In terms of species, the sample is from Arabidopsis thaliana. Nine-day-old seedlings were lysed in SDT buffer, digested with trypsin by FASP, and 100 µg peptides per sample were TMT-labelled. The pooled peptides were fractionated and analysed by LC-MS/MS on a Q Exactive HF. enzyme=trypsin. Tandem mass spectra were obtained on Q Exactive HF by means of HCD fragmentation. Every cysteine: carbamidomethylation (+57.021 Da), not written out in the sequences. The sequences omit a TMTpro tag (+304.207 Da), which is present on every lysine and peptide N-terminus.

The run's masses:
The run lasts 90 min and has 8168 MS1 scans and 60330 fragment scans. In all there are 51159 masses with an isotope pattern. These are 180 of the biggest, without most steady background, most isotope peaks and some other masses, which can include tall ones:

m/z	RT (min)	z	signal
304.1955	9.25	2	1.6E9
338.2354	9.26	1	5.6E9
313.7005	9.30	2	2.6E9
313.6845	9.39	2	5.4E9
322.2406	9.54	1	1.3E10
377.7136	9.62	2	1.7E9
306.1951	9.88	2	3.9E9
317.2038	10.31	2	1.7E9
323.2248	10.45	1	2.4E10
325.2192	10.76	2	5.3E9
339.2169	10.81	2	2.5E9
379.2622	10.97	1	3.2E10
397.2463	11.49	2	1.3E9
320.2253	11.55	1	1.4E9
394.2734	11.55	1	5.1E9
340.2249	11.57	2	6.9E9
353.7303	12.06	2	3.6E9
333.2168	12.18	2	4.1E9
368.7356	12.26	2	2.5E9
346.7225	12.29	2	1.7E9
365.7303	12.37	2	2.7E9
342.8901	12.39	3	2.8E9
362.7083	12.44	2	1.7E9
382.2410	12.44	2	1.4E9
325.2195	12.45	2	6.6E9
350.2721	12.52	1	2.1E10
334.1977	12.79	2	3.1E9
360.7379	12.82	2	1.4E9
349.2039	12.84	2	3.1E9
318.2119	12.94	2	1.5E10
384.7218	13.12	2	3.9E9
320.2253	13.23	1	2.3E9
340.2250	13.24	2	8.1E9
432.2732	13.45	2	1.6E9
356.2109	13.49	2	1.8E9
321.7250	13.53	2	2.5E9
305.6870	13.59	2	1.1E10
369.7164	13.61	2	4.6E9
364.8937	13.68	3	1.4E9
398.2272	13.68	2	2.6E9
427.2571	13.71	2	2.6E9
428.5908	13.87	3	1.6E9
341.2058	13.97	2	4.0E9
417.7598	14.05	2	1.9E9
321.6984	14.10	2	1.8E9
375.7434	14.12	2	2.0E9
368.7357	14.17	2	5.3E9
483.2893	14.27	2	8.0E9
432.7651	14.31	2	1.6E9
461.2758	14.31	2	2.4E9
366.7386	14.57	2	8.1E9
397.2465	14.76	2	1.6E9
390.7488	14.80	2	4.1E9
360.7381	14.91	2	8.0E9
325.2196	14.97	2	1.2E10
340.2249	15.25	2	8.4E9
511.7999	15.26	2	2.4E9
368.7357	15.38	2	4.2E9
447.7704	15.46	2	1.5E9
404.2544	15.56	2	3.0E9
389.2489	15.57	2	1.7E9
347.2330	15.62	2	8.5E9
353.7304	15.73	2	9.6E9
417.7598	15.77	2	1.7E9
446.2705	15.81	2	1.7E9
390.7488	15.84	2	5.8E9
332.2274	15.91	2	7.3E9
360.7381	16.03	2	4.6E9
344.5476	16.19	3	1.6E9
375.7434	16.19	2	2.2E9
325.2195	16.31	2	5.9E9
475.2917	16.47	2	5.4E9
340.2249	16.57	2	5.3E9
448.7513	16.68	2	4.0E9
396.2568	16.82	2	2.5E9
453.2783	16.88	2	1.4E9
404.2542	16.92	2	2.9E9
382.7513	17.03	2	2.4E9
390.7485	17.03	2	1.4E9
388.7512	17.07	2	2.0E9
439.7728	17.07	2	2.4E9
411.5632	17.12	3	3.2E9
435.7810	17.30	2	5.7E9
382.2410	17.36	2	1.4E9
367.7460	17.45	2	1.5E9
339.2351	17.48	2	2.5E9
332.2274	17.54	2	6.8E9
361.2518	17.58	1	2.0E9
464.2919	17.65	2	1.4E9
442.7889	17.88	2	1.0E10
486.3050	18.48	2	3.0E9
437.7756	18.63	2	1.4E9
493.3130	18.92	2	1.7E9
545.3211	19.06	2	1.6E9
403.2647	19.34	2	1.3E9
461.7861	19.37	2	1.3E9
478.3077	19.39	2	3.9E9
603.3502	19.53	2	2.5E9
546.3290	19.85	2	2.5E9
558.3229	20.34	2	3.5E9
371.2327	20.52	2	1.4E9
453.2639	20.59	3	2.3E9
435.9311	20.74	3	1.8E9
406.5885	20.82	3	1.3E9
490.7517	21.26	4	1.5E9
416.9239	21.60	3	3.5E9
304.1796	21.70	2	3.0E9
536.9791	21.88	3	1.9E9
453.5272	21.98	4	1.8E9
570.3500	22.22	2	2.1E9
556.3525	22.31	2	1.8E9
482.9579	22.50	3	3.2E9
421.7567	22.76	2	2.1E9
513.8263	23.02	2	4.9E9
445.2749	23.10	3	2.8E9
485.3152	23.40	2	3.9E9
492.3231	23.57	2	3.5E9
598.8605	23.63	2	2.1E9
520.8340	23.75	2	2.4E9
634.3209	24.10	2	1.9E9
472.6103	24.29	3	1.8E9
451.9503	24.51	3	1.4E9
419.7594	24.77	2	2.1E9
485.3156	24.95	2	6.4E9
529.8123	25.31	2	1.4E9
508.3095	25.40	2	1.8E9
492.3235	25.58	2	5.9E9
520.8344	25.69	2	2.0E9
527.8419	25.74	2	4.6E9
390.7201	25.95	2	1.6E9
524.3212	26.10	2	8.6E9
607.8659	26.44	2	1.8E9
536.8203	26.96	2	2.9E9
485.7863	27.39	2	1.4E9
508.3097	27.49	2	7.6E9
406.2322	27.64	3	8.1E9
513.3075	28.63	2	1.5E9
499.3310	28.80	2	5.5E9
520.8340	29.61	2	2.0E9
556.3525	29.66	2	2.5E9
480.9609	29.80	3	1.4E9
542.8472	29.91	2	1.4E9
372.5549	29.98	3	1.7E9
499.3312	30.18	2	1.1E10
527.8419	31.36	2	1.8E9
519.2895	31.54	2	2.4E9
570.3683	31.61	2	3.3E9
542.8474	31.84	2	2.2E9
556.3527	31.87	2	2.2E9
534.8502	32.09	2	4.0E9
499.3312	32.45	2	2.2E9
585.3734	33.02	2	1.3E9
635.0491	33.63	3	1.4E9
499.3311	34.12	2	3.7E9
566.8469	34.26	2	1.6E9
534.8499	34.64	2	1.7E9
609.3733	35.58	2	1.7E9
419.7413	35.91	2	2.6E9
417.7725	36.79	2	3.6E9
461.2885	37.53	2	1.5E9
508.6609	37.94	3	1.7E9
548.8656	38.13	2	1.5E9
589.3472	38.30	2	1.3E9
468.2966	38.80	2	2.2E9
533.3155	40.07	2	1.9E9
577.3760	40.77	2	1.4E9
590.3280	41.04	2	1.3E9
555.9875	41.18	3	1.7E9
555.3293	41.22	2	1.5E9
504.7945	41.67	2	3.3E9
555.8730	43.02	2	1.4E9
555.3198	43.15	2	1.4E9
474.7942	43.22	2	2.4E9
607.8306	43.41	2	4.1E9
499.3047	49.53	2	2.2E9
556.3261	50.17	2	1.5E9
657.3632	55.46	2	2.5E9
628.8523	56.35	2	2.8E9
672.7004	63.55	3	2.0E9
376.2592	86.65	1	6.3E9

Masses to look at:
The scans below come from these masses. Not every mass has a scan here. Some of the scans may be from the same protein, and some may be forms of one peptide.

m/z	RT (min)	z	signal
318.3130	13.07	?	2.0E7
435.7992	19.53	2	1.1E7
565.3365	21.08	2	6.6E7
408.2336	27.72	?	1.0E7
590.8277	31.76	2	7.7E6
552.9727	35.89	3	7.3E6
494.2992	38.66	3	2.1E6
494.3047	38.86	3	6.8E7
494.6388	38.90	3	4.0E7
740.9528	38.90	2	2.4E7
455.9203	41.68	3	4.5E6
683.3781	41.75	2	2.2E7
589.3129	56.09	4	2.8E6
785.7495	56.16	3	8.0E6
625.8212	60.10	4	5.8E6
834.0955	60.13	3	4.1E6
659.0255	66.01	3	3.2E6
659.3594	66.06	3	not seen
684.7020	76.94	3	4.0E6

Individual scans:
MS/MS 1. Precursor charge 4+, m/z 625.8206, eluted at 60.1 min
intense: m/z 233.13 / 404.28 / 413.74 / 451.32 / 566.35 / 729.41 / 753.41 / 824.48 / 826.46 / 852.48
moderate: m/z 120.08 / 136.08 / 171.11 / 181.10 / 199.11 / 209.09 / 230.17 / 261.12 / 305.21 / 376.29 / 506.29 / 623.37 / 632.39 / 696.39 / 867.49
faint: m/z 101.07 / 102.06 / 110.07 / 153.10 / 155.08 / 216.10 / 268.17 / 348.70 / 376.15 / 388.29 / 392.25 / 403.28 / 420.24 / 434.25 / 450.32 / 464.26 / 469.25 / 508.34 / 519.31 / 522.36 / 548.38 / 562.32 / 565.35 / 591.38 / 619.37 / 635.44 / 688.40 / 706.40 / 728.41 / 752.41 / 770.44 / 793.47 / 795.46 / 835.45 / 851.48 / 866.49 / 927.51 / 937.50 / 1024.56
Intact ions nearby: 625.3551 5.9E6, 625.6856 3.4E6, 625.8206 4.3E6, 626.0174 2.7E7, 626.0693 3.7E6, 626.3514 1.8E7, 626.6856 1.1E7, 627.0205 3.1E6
ID: SNLSEFDDVQGHPGFDK
Match confidence: almost certain, 99%
Other candidates: none
From: 2-oxoglutarate dehydrogenase, mitochondrial (At3g55410, F4IWV2)
Peak labels:
451.32  y1
566.35  y2
770.44  y4
867.49  y5
434.25  y5(2+)
392.25  b1
506.29  b2
619.37  b3
706.40  b4
835.45  b5
696.39  y3-NH3
348.70  y3-NH3(2+)
753.41  y4-NH3
688.40  b4-H2O
591.38  a3
101.07  Q immonium
102.06  E immonium
110.07  H immonium
120.08  F immonium
305.21  cleaved tag
Looks chimeric with: DVLYASQGIDGK (3+), giving y2 508.34, b2 519.31, y3 623.37, b3 632.39, y5 793.47, b4 795.46, b5 866.49

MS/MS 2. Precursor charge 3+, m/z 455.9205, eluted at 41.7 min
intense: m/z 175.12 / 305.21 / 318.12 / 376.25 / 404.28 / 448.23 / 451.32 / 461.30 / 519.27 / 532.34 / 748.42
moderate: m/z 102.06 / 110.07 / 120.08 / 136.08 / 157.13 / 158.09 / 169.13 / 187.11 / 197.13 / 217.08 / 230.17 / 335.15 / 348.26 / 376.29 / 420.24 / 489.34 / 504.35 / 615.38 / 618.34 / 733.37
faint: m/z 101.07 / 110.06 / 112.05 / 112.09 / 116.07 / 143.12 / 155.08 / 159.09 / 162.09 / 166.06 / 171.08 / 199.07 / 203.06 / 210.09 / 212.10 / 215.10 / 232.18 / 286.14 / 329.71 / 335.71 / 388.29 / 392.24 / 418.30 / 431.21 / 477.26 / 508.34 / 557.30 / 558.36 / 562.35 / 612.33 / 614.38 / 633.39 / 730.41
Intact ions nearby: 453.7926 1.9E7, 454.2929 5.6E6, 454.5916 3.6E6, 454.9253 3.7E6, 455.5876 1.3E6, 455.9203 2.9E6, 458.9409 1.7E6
ID: VGATDVAICR
Match confidence: almost certain, 99%
Other candidates: none
From: 2-oxoglutarate dehydrogenase, mitochondrial (At3g55410, F4IWV2)
Peak labels:
175.12  y1
335.15  y2
448.23  y3
519.27  y4
618.34  y5
733.37  y6
404.28  b1
461.30  b2
532.34  b3
633.39  b4
748.42  b5
158.09  y1-NH3
318.12  y2-NH3
431.21  y3-NH3
615.38  b4-H2O
730.41  b5-H2O
376.29  a1
504.35  a3
187.11  internal-DV-CO
199.07  internal-TD-H2O
215.10  internal-DV
217.08  internal-TD
286.14  internal-DVA
112.09  R-NH3 immonium
305.21  cleaved tag

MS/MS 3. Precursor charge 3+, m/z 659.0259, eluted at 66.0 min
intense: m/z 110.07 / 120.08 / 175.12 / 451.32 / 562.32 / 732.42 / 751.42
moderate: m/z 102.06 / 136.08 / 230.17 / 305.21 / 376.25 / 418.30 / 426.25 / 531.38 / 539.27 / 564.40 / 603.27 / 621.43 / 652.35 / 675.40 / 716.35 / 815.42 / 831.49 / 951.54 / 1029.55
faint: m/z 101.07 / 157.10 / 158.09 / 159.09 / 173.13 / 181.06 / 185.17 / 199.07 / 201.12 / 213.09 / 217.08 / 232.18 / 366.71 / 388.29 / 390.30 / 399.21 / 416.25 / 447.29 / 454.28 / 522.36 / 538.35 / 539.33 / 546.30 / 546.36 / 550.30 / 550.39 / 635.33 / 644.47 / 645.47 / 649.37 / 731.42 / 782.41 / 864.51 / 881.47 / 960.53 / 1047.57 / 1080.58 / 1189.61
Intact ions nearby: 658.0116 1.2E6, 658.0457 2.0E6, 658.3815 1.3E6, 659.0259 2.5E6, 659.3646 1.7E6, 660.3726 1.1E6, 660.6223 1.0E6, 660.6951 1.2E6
ID: AADLGVESIVIGM[Oxidation]SHR
Match confidence: almost certain, 99%
Other candidates: none
From: 2-oxoglutarate dehydrogenase, mitochondrial (At3g55410, F4IWV2)
Peak labels:
175.12  y1
399.21  y3
603.27  y5
716.35  y6
815.42  y7
376.25  b1
447.29  b2
562.32  b3
675.40  b4
732.42  b5
831.49  b6
960.53  b7
1047.57  b8
158.09  y1-NH3
539.27  y5-CH4SO
652.35  y6-CH4SO
751.42  y7-CH4SO
864.51  y8-CH4SO
951.54  y9-CH4SO
1080.58  y10-CH4SO
1029.55  b8-H2O
102.06  E immonium
110.07  H immonium
305.21  cleaved tag

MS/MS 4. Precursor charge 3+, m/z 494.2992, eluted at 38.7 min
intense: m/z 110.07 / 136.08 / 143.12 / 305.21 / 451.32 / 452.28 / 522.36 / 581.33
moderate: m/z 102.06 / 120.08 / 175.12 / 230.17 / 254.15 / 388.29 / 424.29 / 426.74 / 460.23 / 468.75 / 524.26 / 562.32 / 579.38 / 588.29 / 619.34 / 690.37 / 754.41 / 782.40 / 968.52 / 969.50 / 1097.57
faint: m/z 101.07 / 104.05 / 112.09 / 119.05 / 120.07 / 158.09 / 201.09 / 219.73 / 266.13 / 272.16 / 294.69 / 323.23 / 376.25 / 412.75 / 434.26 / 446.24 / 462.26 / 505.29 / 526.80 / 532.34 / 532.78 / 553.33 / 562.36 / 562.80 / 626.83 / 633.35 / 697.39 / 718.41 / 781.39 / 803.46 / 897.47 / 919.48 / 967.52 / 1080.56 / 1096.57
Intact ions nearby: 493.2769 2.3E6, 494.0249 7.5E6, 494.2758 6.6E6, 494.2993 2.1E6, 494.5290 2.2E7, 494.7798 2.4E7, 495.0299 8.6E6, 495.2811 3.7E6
ID: EQAGLVQK
Match confidence: highly likely, 90%
Other candidates: none
From: 2-oxoglutarate dehydrogenase, mitochondrial (At3g55410, F4IWV2)
Peak labels:
451.32  y1
579.38  y2
434.26  b1
562.32  b2
633.35  b3
690.37  b4
803.46  b5
562.36  y2-NH3
101.07  Q immonium
102.06  E immonium
305.21  cleaved tag

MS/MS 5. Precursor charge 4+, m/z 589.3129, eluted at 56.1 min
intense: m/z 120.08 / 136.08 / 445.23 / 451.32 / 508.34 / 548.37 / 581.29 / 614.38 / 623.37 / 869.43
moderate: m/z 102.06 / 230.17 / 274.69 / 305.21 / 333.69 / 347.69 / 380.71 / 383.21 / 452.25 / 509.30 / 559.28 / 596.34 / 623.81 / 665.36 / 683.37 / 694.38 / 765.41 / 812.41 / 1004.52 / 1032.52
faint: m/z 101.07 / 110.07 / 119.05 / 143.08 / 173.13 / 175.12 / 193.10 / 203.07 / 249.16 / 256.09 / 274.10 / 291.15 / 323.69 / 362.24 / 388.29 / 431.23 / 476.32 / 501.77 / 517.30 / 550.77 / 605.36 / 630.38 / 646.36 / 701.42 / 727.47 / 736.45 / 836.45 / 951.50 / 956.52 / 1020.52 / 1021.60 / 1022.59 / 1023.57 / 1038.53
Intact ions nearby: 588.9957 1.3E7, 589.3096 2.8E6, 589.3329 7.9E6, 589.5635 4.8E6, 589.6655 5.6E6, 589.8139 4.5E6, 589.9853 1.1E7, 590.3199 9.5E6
ID: FGHNEIDEPSFTQPK
Match confidence: almost certain, 98%
Other candidates: none
From: 2-oxoglutarate dehydrogenase, mitochondrial (At3g55410, F4IWV2)
Peak labels:
451.32  y1
548.37  y2
274.69  y2(2+)
509.30  b2
646.36  b3
323.69  b3(2+)
380.71  b4(2+)
445.23  b5(2+)
501.77  b6(2+)
559.28  b7(2+)
623.81  b8(2+)
550.77  b7-NH3(2+)
101.07  Q immonium
102.06  E immonium
110.07  H immonium
120.08  F immonium
305.21  cleaved tag
Looks chimeric with: GFSSEGYIDGK (3+), giving y2 508.34, b3 596.34, y3 623.37, b4 683.37, y4 736.45, b5 812.41, b6 869.43

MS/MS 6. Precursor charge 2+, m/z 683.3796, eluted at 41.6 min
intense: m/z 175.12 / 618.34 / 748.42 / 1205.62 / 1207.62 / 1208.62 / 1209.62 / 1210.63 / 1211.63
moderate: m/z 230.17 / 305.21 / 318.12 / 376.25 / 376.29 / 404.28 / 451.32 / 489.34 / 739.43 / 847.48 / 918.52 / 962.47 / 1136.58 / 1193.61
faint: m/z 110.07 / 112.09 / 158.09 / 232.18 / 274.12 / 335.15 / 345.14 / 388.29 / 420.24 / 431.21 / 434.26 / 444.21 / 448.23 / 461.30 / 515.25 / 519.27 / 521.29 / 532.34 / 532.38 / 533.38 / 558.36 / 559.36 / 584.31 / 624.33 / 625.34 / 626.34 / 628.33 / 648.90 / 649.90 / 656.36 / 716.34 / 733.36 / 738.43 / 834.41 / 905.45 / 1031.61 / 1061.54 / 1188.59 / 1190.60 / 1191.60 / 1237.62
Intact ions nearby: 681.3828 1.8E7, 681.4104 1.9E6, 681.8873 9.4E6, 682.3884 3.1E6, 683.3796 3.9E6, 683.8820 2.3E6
Same neutral mass as scan 2, in a different charge state and at about the same time. The peaks in common include scan 2's b3, b5, y1, y2, y3, y4, y5 and y6.
ID: VGATDVAICR
Match confidence: almost certain, 99%
Other candidates: none
From: 2-oxoglutarate dehydrogenase, mitochondrial (At3g55410, F4IWV2)
Peak labels:
175.12  y1
335.15  y2
448.23  y3
519.27  y4
618.34  y5
733.36  y6
834.41  y7
905.45  y8
962.47  y9
404.28  b1
461.30  b2
532.34  b3
748.42  b5
847.48  b6
918.52  b7
1031.61  b8
158.09  y1-NH3
318.12  y2-NH3
431.21  y3-NH3
716.34  y6-NH3
376.29  a1
345.14  internal-GATD
112.09  R-NH3 immonium
305.21  cleaved tag

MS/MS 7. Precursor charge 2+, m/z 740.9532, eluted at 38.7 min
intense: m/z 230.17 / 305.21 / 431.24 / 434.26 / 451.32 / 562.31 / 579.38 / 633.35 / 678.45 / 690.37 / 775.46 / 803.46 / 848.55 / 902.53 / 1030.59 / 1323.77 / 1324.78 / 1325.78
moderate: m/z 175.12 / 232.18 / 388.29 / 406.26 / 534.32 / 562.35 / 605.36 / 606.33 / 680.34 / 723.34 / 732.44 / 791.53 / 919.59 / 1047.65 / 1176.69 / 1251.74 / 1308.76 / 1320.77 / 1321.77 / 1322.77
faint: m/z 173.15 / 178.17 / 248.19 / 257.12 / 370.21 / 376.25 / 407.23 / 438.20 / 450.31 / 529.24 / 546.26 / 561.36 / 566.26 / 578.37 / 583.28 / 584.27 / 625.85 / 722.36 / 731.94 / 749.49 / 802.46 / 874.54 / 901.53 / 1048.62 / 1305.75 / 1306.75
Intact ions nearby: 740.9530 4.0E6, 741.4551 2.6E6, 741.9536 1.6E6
Same neutral mass as scan 4, at another charge and at about the same time. Shared peaks include scan 4's b1, b2, b3, b4, b5, y1 and y2.
ID: EQAGLVQK
Match confidence: almost certain, 99%
Other candidates: none
From: 2-oxoglutarate dehydrogenase, mitochondrial (At3g55410, F4IWV2)
Peak labels:
451.32  y1
579.38  y2
678.45  y3
791.53  y4
848.55  y5
919.59  y6
1047.65  y7
434.26  b1
562.31  b2
633.35  b3
690.37  b4
803.46  b5
902.53  b6
1030.59  b7
561.36  y2-H2O
562.35  y2-NH3
406.26  a1
534.32  a2
605.36  a3
775.46  a5
874.54  a6
731.94  prec-H2O(2+)
732.44  prec-NH3(2+)
257.12  internal-QAG
370.21  internal-QAGL
305.21  cleaved tag

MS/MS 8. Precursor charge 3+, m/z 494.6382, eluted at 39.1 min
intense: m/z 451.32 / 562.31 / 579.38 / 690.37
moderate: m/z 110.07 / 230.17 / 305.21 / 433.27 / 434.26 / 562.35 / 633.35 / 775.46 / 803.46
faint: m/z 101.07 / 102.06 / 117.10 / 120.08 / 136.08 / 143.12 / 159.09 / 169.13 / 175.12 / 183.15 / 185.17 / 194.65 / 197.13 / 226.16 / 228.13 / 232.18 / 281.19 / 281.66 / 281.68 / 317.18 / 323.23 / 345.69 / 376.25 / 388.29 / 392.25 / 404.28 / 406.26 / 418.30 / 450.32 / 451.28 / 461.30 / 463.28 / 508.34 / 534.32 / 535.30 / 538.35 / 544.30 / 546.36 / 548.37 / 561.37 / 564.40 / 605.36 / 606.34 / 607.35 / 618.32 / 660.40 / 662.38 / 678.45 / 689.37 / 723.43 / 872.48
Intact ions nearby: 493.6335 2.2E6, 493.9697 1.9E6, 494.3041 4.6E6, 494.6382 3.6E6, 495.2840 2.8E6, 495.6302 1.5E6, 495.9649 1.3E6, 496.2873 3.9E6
ID: EQAGLVQK at M+1
Match confidence: almost certain, 99%
Other candidates: none
From: 2-oxoglutarate dehydrogenase, mitochondrial (At3g55410, F4IWV2)
Peak labels:
451.32  y1
226.16  y1(2+)
579.38  y2
678.45  y3
434.26  b1
562.31  b2
633.35  b3
690.37  b4
803.46  b5
561.37  y2-H2O
562.35  y2-NH3
281.68  y2-NH3(2+)
544.30  b2-H2O
406.26  a1
534.32  a2
605.36  a3
662.38  a4
775.46  a5
228.13  internal-VQ
101.07  Q immonium
102.06  E immonium
305.21  cleaved tag

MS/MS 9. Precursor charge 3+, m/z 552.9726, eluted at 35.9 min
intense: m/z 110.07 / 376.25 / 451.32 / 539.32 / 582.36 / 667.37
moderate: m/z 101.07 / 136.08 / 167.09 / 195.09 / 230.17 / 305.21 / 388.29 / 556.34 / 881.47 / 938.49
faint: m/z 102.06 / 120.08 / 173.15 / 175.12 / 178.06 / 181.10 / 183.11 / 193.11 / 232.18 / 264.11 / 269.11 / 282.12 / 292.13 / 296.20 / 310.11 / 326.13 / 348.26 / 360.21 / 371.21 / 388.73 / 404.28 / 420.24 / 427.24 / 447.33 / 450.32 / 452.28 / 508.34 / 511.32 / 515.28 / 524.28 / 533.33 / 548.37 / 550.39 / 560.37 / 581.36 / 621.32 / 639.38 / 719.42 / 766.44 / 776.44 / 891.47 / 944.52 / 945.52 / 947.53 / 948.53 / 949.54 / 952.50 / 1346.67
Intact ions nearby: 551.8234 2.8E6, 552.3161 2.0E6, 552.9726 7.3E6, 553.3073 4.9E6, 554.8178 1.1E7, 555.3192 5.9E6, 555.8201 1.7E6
ID: AYQVN[Deamidated]GHMK
Match confidence: almost certain, 99%
Other candidates: none
From: 2-oxoglutarate dehydrogenase, mitochondrial (At3g55410, F4IWV2)
Peak labels:
451.32  y1
582.36  y2
719.42  y3
360.21  y3(2+)
776.44  y4
388.73  y4(2+)
891.47  y5
376.25  b1
539.32  b2
667.37  b3
766.44  b4
881.47  b5
938.49  b6
348.26  a1
511.32  a2
639.38  a3
167.09  internal-GH-CO
195.09  internal-GH
269.11  internal-HM
292.13  internal-YQ
310.11  internal-N[Deamidated]GH
326.13  internal-GHM
101.07  Q immonium
110.07  H immonium
136.08  Y immonium
305.21  cleaved tag

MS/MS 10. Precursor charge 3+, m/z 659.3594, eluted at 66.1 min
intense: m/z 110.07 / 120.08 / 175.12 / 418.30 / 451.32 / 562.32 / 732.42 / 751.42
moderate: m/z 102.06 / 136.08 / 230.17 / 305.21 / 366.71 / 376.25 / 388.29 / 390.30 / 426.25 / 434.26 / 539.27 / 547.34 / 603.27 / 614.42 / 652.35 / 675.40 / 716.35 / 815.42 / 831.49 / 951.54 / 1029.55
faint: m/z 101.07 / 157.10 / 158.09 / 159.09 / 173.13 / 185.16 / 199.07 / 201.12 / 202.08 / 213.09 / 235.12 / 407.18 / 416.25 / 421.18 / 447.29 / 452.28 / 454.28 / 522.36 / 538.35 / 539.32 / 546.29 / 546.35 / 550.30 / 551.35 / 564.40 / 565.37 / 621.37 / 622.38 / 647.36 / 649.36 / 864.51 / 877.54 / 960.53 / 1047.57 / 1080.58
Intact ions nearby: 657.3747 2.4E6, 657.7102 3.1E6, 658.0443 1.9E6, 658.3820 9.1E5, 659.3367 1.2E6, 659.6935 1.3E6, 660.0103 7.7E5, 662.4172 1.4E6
ID: AADLGVESIVIGM[Oxidation]SHR at M+1
Match confidence: almost certain, 99%
Other candidates: none
From: 2-oxoglutarate dehydrogenase, mitochondrial (At3g55410, F4IWV2)
Peak labels:
175.12  y1
603.27  y5
716.35  y6
815.42  y7
376.25  b1
447.29  b2
562.32  b3
675.40  b4
732.42  b5
831.49  b6
960.53  b7
1047.57  b8
158.09  y1-NH3
539.27  y5-CH4SO
652.35  y6-CH4SO
751.42  y7-CH4SO
864.51  y8-CH4SO
951.54  y9-CH4SO
1080.58  y10-CH4SO
1029.55  b8-H2O
102.06  E immonium
110.07  H immonium
305.21  cleaved tag

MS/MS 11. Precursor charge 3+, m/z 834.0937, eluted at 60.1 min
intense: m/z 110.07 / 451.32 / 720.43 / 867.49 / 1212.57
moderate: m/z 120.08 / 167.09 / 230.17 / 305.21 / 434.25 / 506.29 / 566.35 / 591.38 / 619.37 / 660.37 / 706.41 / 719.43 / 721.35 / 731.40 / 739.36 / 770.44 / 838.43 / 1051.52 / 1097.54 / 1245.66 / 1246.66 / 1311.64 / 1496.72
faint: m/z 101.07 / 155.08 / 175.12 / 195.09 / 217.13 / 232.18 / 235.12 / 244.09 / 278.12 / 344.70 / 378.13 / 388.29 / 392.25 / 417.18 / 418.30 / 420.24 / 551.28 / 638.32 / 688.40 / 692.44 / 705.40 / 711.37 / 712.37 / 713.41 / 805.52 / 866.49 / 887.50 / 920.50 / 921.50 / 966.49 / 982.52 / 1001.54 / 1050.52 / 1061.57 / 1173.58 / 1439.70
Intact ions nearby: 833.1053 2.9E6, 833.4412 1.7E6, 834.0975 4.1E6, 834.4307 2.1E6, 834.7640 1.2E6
Same neutral mass as scan 1, at another charge and at about the same time. The peaks in common include that scan's b2, b3, b4, y1, y2, y4, y5 and y5(2+).
ID: SNLSEFDDVQGHPGFDK
Match confidence: almost certain, 99%
Other candidates: none
From: 2-oxoglutarate dehydrogenase, mitochondrial (At3g55410, F4IWV2)
Peak labels:
451.32  y1
566.35  y2
713.41  y3
770.44  y4
867.49  y5
434.25  y5(2+)
1061.57  y7
392.25  b1
506.29  b2
619.37  b3
706.41  b4
982.52  b6
1097.54  b7
1212.57  b8
1311.64  b9
1439.70  b10
1496.72  b11
688.40  b4-H2O
591.38  a3
155.08  internal-PG
167.09  internal-GH-CO
195.09  internal-GH
235.12  internal-HP
378.13  internal-FDD
417.18  internal-PGFD
101.07  Q immonium
110.07  H immonium
120.08  F immonium
305.21  cleaved tag

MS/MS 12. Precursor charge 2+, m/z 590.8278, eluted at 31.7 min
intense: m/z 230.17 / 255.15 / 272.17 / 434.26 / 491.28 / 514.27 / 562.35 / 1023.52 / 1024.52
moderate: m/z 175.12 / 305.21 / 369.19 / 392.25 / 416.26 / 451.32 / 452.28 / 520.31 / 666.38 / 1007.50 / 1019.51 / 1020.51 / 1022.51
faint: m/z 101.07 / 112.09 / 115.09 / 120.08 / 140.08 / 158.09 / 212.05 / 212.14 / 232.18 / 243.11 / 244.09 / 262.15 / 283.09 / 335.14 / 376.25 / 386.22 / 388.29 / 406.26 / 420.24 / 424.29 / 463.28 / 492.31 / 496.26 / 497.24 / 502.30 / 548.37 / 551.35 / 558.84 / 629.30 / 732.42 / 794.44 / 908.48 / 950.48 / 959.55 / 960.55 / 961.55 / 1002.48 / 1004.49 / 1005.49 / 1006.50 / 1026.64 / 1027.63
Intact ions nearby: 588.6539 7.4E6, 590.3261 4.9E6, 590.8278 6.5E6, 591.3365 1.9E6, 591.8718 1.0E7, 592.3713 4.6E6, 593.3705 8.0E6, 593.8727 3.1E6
ID: FVDQNPR at M+1
Match confidence: almost certain, 99%
Other candidates: none
From: Pentatricopeptide repeat-containing protein At3g15590, mitochondrial (At3g15590, Q9LRP6)
Peak labels:
175.12  y1
272.17  y2
386.22  y3
514.27  y4
629.30  y5
452.28  b1
551.35  b2
666.38  b3
794.44  b4
908.48  b5
158.09  y1-NH3
255.15  y2-NH3
369.19  y3-NH3
496.26  y4-H2O
497.24  y4-NH3
424.29  a1
101.07  Q immonium
112.09  R-NH3 immonium
120.08  F immonium
305.21  cleaved tag

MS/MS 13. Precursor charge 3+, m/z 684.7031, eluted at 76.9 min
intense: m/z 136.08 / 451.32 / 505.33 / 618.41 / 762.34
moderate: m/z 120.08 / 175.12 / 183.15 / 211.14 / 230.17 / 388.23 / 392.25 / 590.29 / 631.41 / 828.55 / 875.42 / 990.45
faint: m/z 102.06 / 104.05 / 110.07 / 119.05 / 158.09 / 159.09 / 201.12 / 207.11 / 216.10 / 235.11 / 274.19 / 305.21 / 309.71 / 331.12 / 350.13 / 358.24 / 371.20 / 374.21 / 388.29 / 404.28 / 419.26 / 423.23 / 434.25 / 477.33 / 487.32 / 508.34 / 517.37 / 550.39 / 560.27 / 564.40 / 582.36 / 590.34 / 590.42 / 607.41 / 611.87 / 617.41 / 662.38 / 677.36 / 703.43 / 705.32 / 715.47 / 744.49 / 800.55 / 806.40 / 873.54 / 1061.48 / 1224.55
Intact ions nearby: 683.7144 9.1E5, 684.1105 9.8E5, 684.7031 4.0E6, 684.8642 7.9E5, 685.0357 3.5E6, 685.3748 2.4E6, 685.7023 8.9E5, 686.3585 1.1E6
ID: SLLPLYADIGDSDNVR
Match confidence: almost certain, 99%
Other candidates: none
From: Pentatricopeptide repeat-containing protein At3g15590, mitochondrial (At3g15590, Q9LRP6)
Peak labels:
175.12  y1
274.19  y2
388.23  y3
590.29  y5
705.32  y6
762.34  y7
875.42  y8
990.45  y9
1061.48  y10
1224.55  y11
392.25  b1
505.33  b2
618.41  b3
715.47  b4
828.55  b5
158.09  y1-NH3
371.20  y3-NH3
487.32  b2-H2O
477.33  a2
590.42  a3
800.55  a5
183.15  internal-LP-CO
207.11  internal-YA-CO
211.14  internal-LP
235.11  internal-YA
350.13  internal-YAD
374.21  internal-PLY
560.27  internal-PLYAD
136.08  Y immonium
305.21  cleaved tag

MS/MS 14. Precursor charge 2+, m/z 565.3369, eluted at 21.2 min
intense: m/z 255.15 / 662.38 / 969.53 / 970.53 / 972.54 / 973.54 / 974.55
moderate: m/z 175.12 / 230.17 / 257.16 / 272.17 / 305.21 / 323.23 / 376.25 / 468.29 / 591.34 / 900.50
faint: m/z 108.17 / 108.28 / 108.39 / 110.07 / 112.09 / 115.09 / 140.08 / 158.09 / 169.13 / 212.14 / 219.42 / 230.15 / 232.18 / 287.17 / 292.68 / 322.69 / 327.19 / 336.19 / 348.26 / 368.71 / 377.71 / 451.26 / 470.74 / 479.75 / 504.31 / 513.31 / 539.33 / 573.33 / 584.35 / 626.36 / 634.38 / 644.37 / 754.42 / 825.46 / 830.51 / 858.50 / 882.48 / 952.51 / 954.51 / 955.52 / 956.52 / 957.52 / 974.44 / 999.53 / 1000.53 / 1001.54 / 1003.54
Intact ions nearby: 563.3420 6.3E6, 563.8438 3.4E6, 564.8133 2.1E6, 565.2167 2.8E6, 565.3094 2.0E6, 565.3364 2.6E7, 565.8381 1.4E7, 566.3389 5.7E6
ID: AQSAPVPR
Match confidence: almost certain, 99%
Other candidates: none
From: 2-oxoglutarate dehydrogenase, mitochondrial (At3g55410, F4IWV2)
Peak labels:
175.12  y1
272.17  y2
468.29  y4
539.33  y5
626.36  y6
754.42  y7
377.71  y7(2+)
376.25  b1
504.31  b2
591.34  b3
662.38  b4
858.50  b6
158.09  y1-NH3
255.15  y2-NH3
451.26  y4-NH3
368.71  y7-H2O(2+)
573.33  b3-H2O
644.37  b4-H2O
348.26  a1
634.38  a4
830.51  a6
112.09  R-NH3 immonium
305.21  cleaved tag

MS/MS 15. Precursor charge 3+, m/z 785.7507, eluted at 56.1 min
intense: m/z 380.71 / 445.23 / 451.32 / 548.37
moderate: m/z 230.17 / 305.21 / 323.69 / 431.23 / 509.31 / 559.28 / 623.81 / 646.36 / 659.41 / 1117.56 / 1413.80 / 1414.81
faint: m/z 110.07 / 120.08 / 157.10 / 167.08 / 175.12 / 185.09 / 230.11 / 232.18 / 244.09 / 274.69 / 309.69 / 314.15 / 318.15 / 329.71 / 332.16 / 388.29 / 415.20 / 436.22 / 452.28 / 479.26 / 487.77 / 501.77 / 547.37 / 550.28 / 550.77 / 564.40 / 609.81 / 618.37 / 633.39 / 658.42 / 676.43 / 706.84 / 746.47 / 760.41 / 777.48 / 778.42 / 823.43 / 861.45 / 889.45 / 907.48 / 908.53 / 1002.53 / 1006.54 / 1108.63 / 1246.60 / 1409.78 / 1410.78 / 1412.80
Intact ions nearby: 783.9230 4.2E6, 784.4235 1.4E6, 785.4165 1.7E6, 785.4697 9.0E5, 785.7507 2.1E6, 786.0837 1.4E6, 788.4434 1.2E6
ID: FGHNEIDEPSFTQPK at M+1
Match confidence: almost certain, 99%
Other candidates: none
From: 2-oxoglutarate dehydrogenase, mitochondrial (At3g55410, F4IWV2)
Peak labels:
451.32  y1
548.37  y2
274.69  y2(2+)
676.43  y3
777.48  y4
1108.63  y7
452.28  b1
509.31  b2
646.36  b3
323.69  b3(2+)
760.41  b4
380.71  b4(2+)
889.45  b5
445.23  b5(2+)
1002.53  b6
501.77  b6(2+)
1117.56  b7
559.28  b7(2+)
1246.60  b8
623.81  b8(2+)
658.42  y3-H2O
659.41  y3-NH3
436.22  b5-H2O(2+)
550.28  b7-H2O(2+)
550.77  b7-NH3(2+)
706.84  b10-H2O(2+)
618.37  a3
861.45  a5
157.10  internal-PS-CO
167.08  internal-PS-H2O
185.09  internal-PS
230.11  internal-TQ
244.09  internal-NE
314.15  internal-PSF-H2O
332.16  internal-PSF
110.07  H immonium
120.08  F immonium
305.21  cleaved tag

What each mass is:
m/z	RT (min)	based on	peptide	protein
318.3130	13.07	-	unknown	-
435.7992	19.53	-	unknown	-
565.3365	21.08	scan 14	AQSAPVPR	2-oxoglutarate dehydrogenase, mitochondrial (F4IWV2)
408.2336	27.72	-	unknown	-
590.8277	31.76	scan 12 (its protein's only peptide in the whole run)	FVDQNPR at M+1	At3g15590 (rests on one peptide)
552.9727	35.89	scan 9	AYQVN[Deamidated]GHMK	2-oxoglutarate dehydrogenase, mitochondrial (F4IWV2)
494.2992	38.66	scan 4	EQAGLVQK	2-oxoglutarate dehydrogenase, mitochondrial (F4IWV2)
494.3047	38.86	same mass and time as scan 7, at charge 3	EQAGLVQK	2-oxoglutarate dehydrogenase, mitochondrial (F4IWV2)
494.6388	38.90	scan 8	EQAGLVQK at M+1	2-oxoglutarate dehydrogenase, mitochondrial (F4IWV2)
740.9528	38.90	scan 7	EQAGLVQK	2-oxoglutarate dehydrogenase, mitochondrial (F4IWV2)
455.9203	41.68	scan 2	VGATDVAICR	2-oxoglutarate dehydrogenase, mitochondrial (F4IWV2)
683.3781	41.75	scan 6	VGATDVAICR	2-oxoglutarate dehydrogenase, mitochondrial (F4IWV2)
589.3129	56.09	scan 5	FGHNEIDEPSFTQPK	2-oxoglutarate dehydrogenase, mitochondrial (F4IWV2)
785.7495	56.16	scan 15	FGHNEIDEPSFTQPK at M+1	2-oxoglutarate dehydrogenase, mitochondrial (F4IWV2)
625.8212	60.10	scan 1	SNLSEFDDVQGHPGFDK	2-oxoglutarate dehydrogenase, mitochondrial (F4IWV2)
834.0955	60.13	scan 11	SNLSEFDDVQGHPGFDK	2-oxoglutarate dehydrogenase, mitochondrial (F4IWV2)
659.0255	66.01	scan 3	AADLGVESIVIGM[Oxidation]SHR	2-oxoglutarate dehydrogenase, mitochondrial (F4IWV2)
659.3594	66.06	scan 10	AADLGVESIVIGM[Oxidation]SHR at M+1	2-oxoglutarate dehydrogenase, mitochondrial (F4IWV2)
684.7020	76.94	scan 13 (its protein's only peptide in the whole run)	SLLPLYADIGDSDNVR	At3g15590 (rests on one peptide)

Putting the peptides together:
- Scans 1, 2, 3, 4, 5, 6, 7, 8, 9, 10, 11, 14 and 15: 7 peptides of 2-oxoglutarate dehydrogenase, mitochondrial (At3g55410, F4IWV2). These scans cover residues 48-55, 127-135, 282-297, 499-513, 853-869, 912-921 and 1002-1009 of its 1017 residues.
- Scans 12 and 13: 2 peptides of Pentatricopeptide repeat-containing protein At3g15590, mitochondrial (At3g15590, Q9LRP6). These scans cover residues 386-401 and 406-412 of its 610 residues.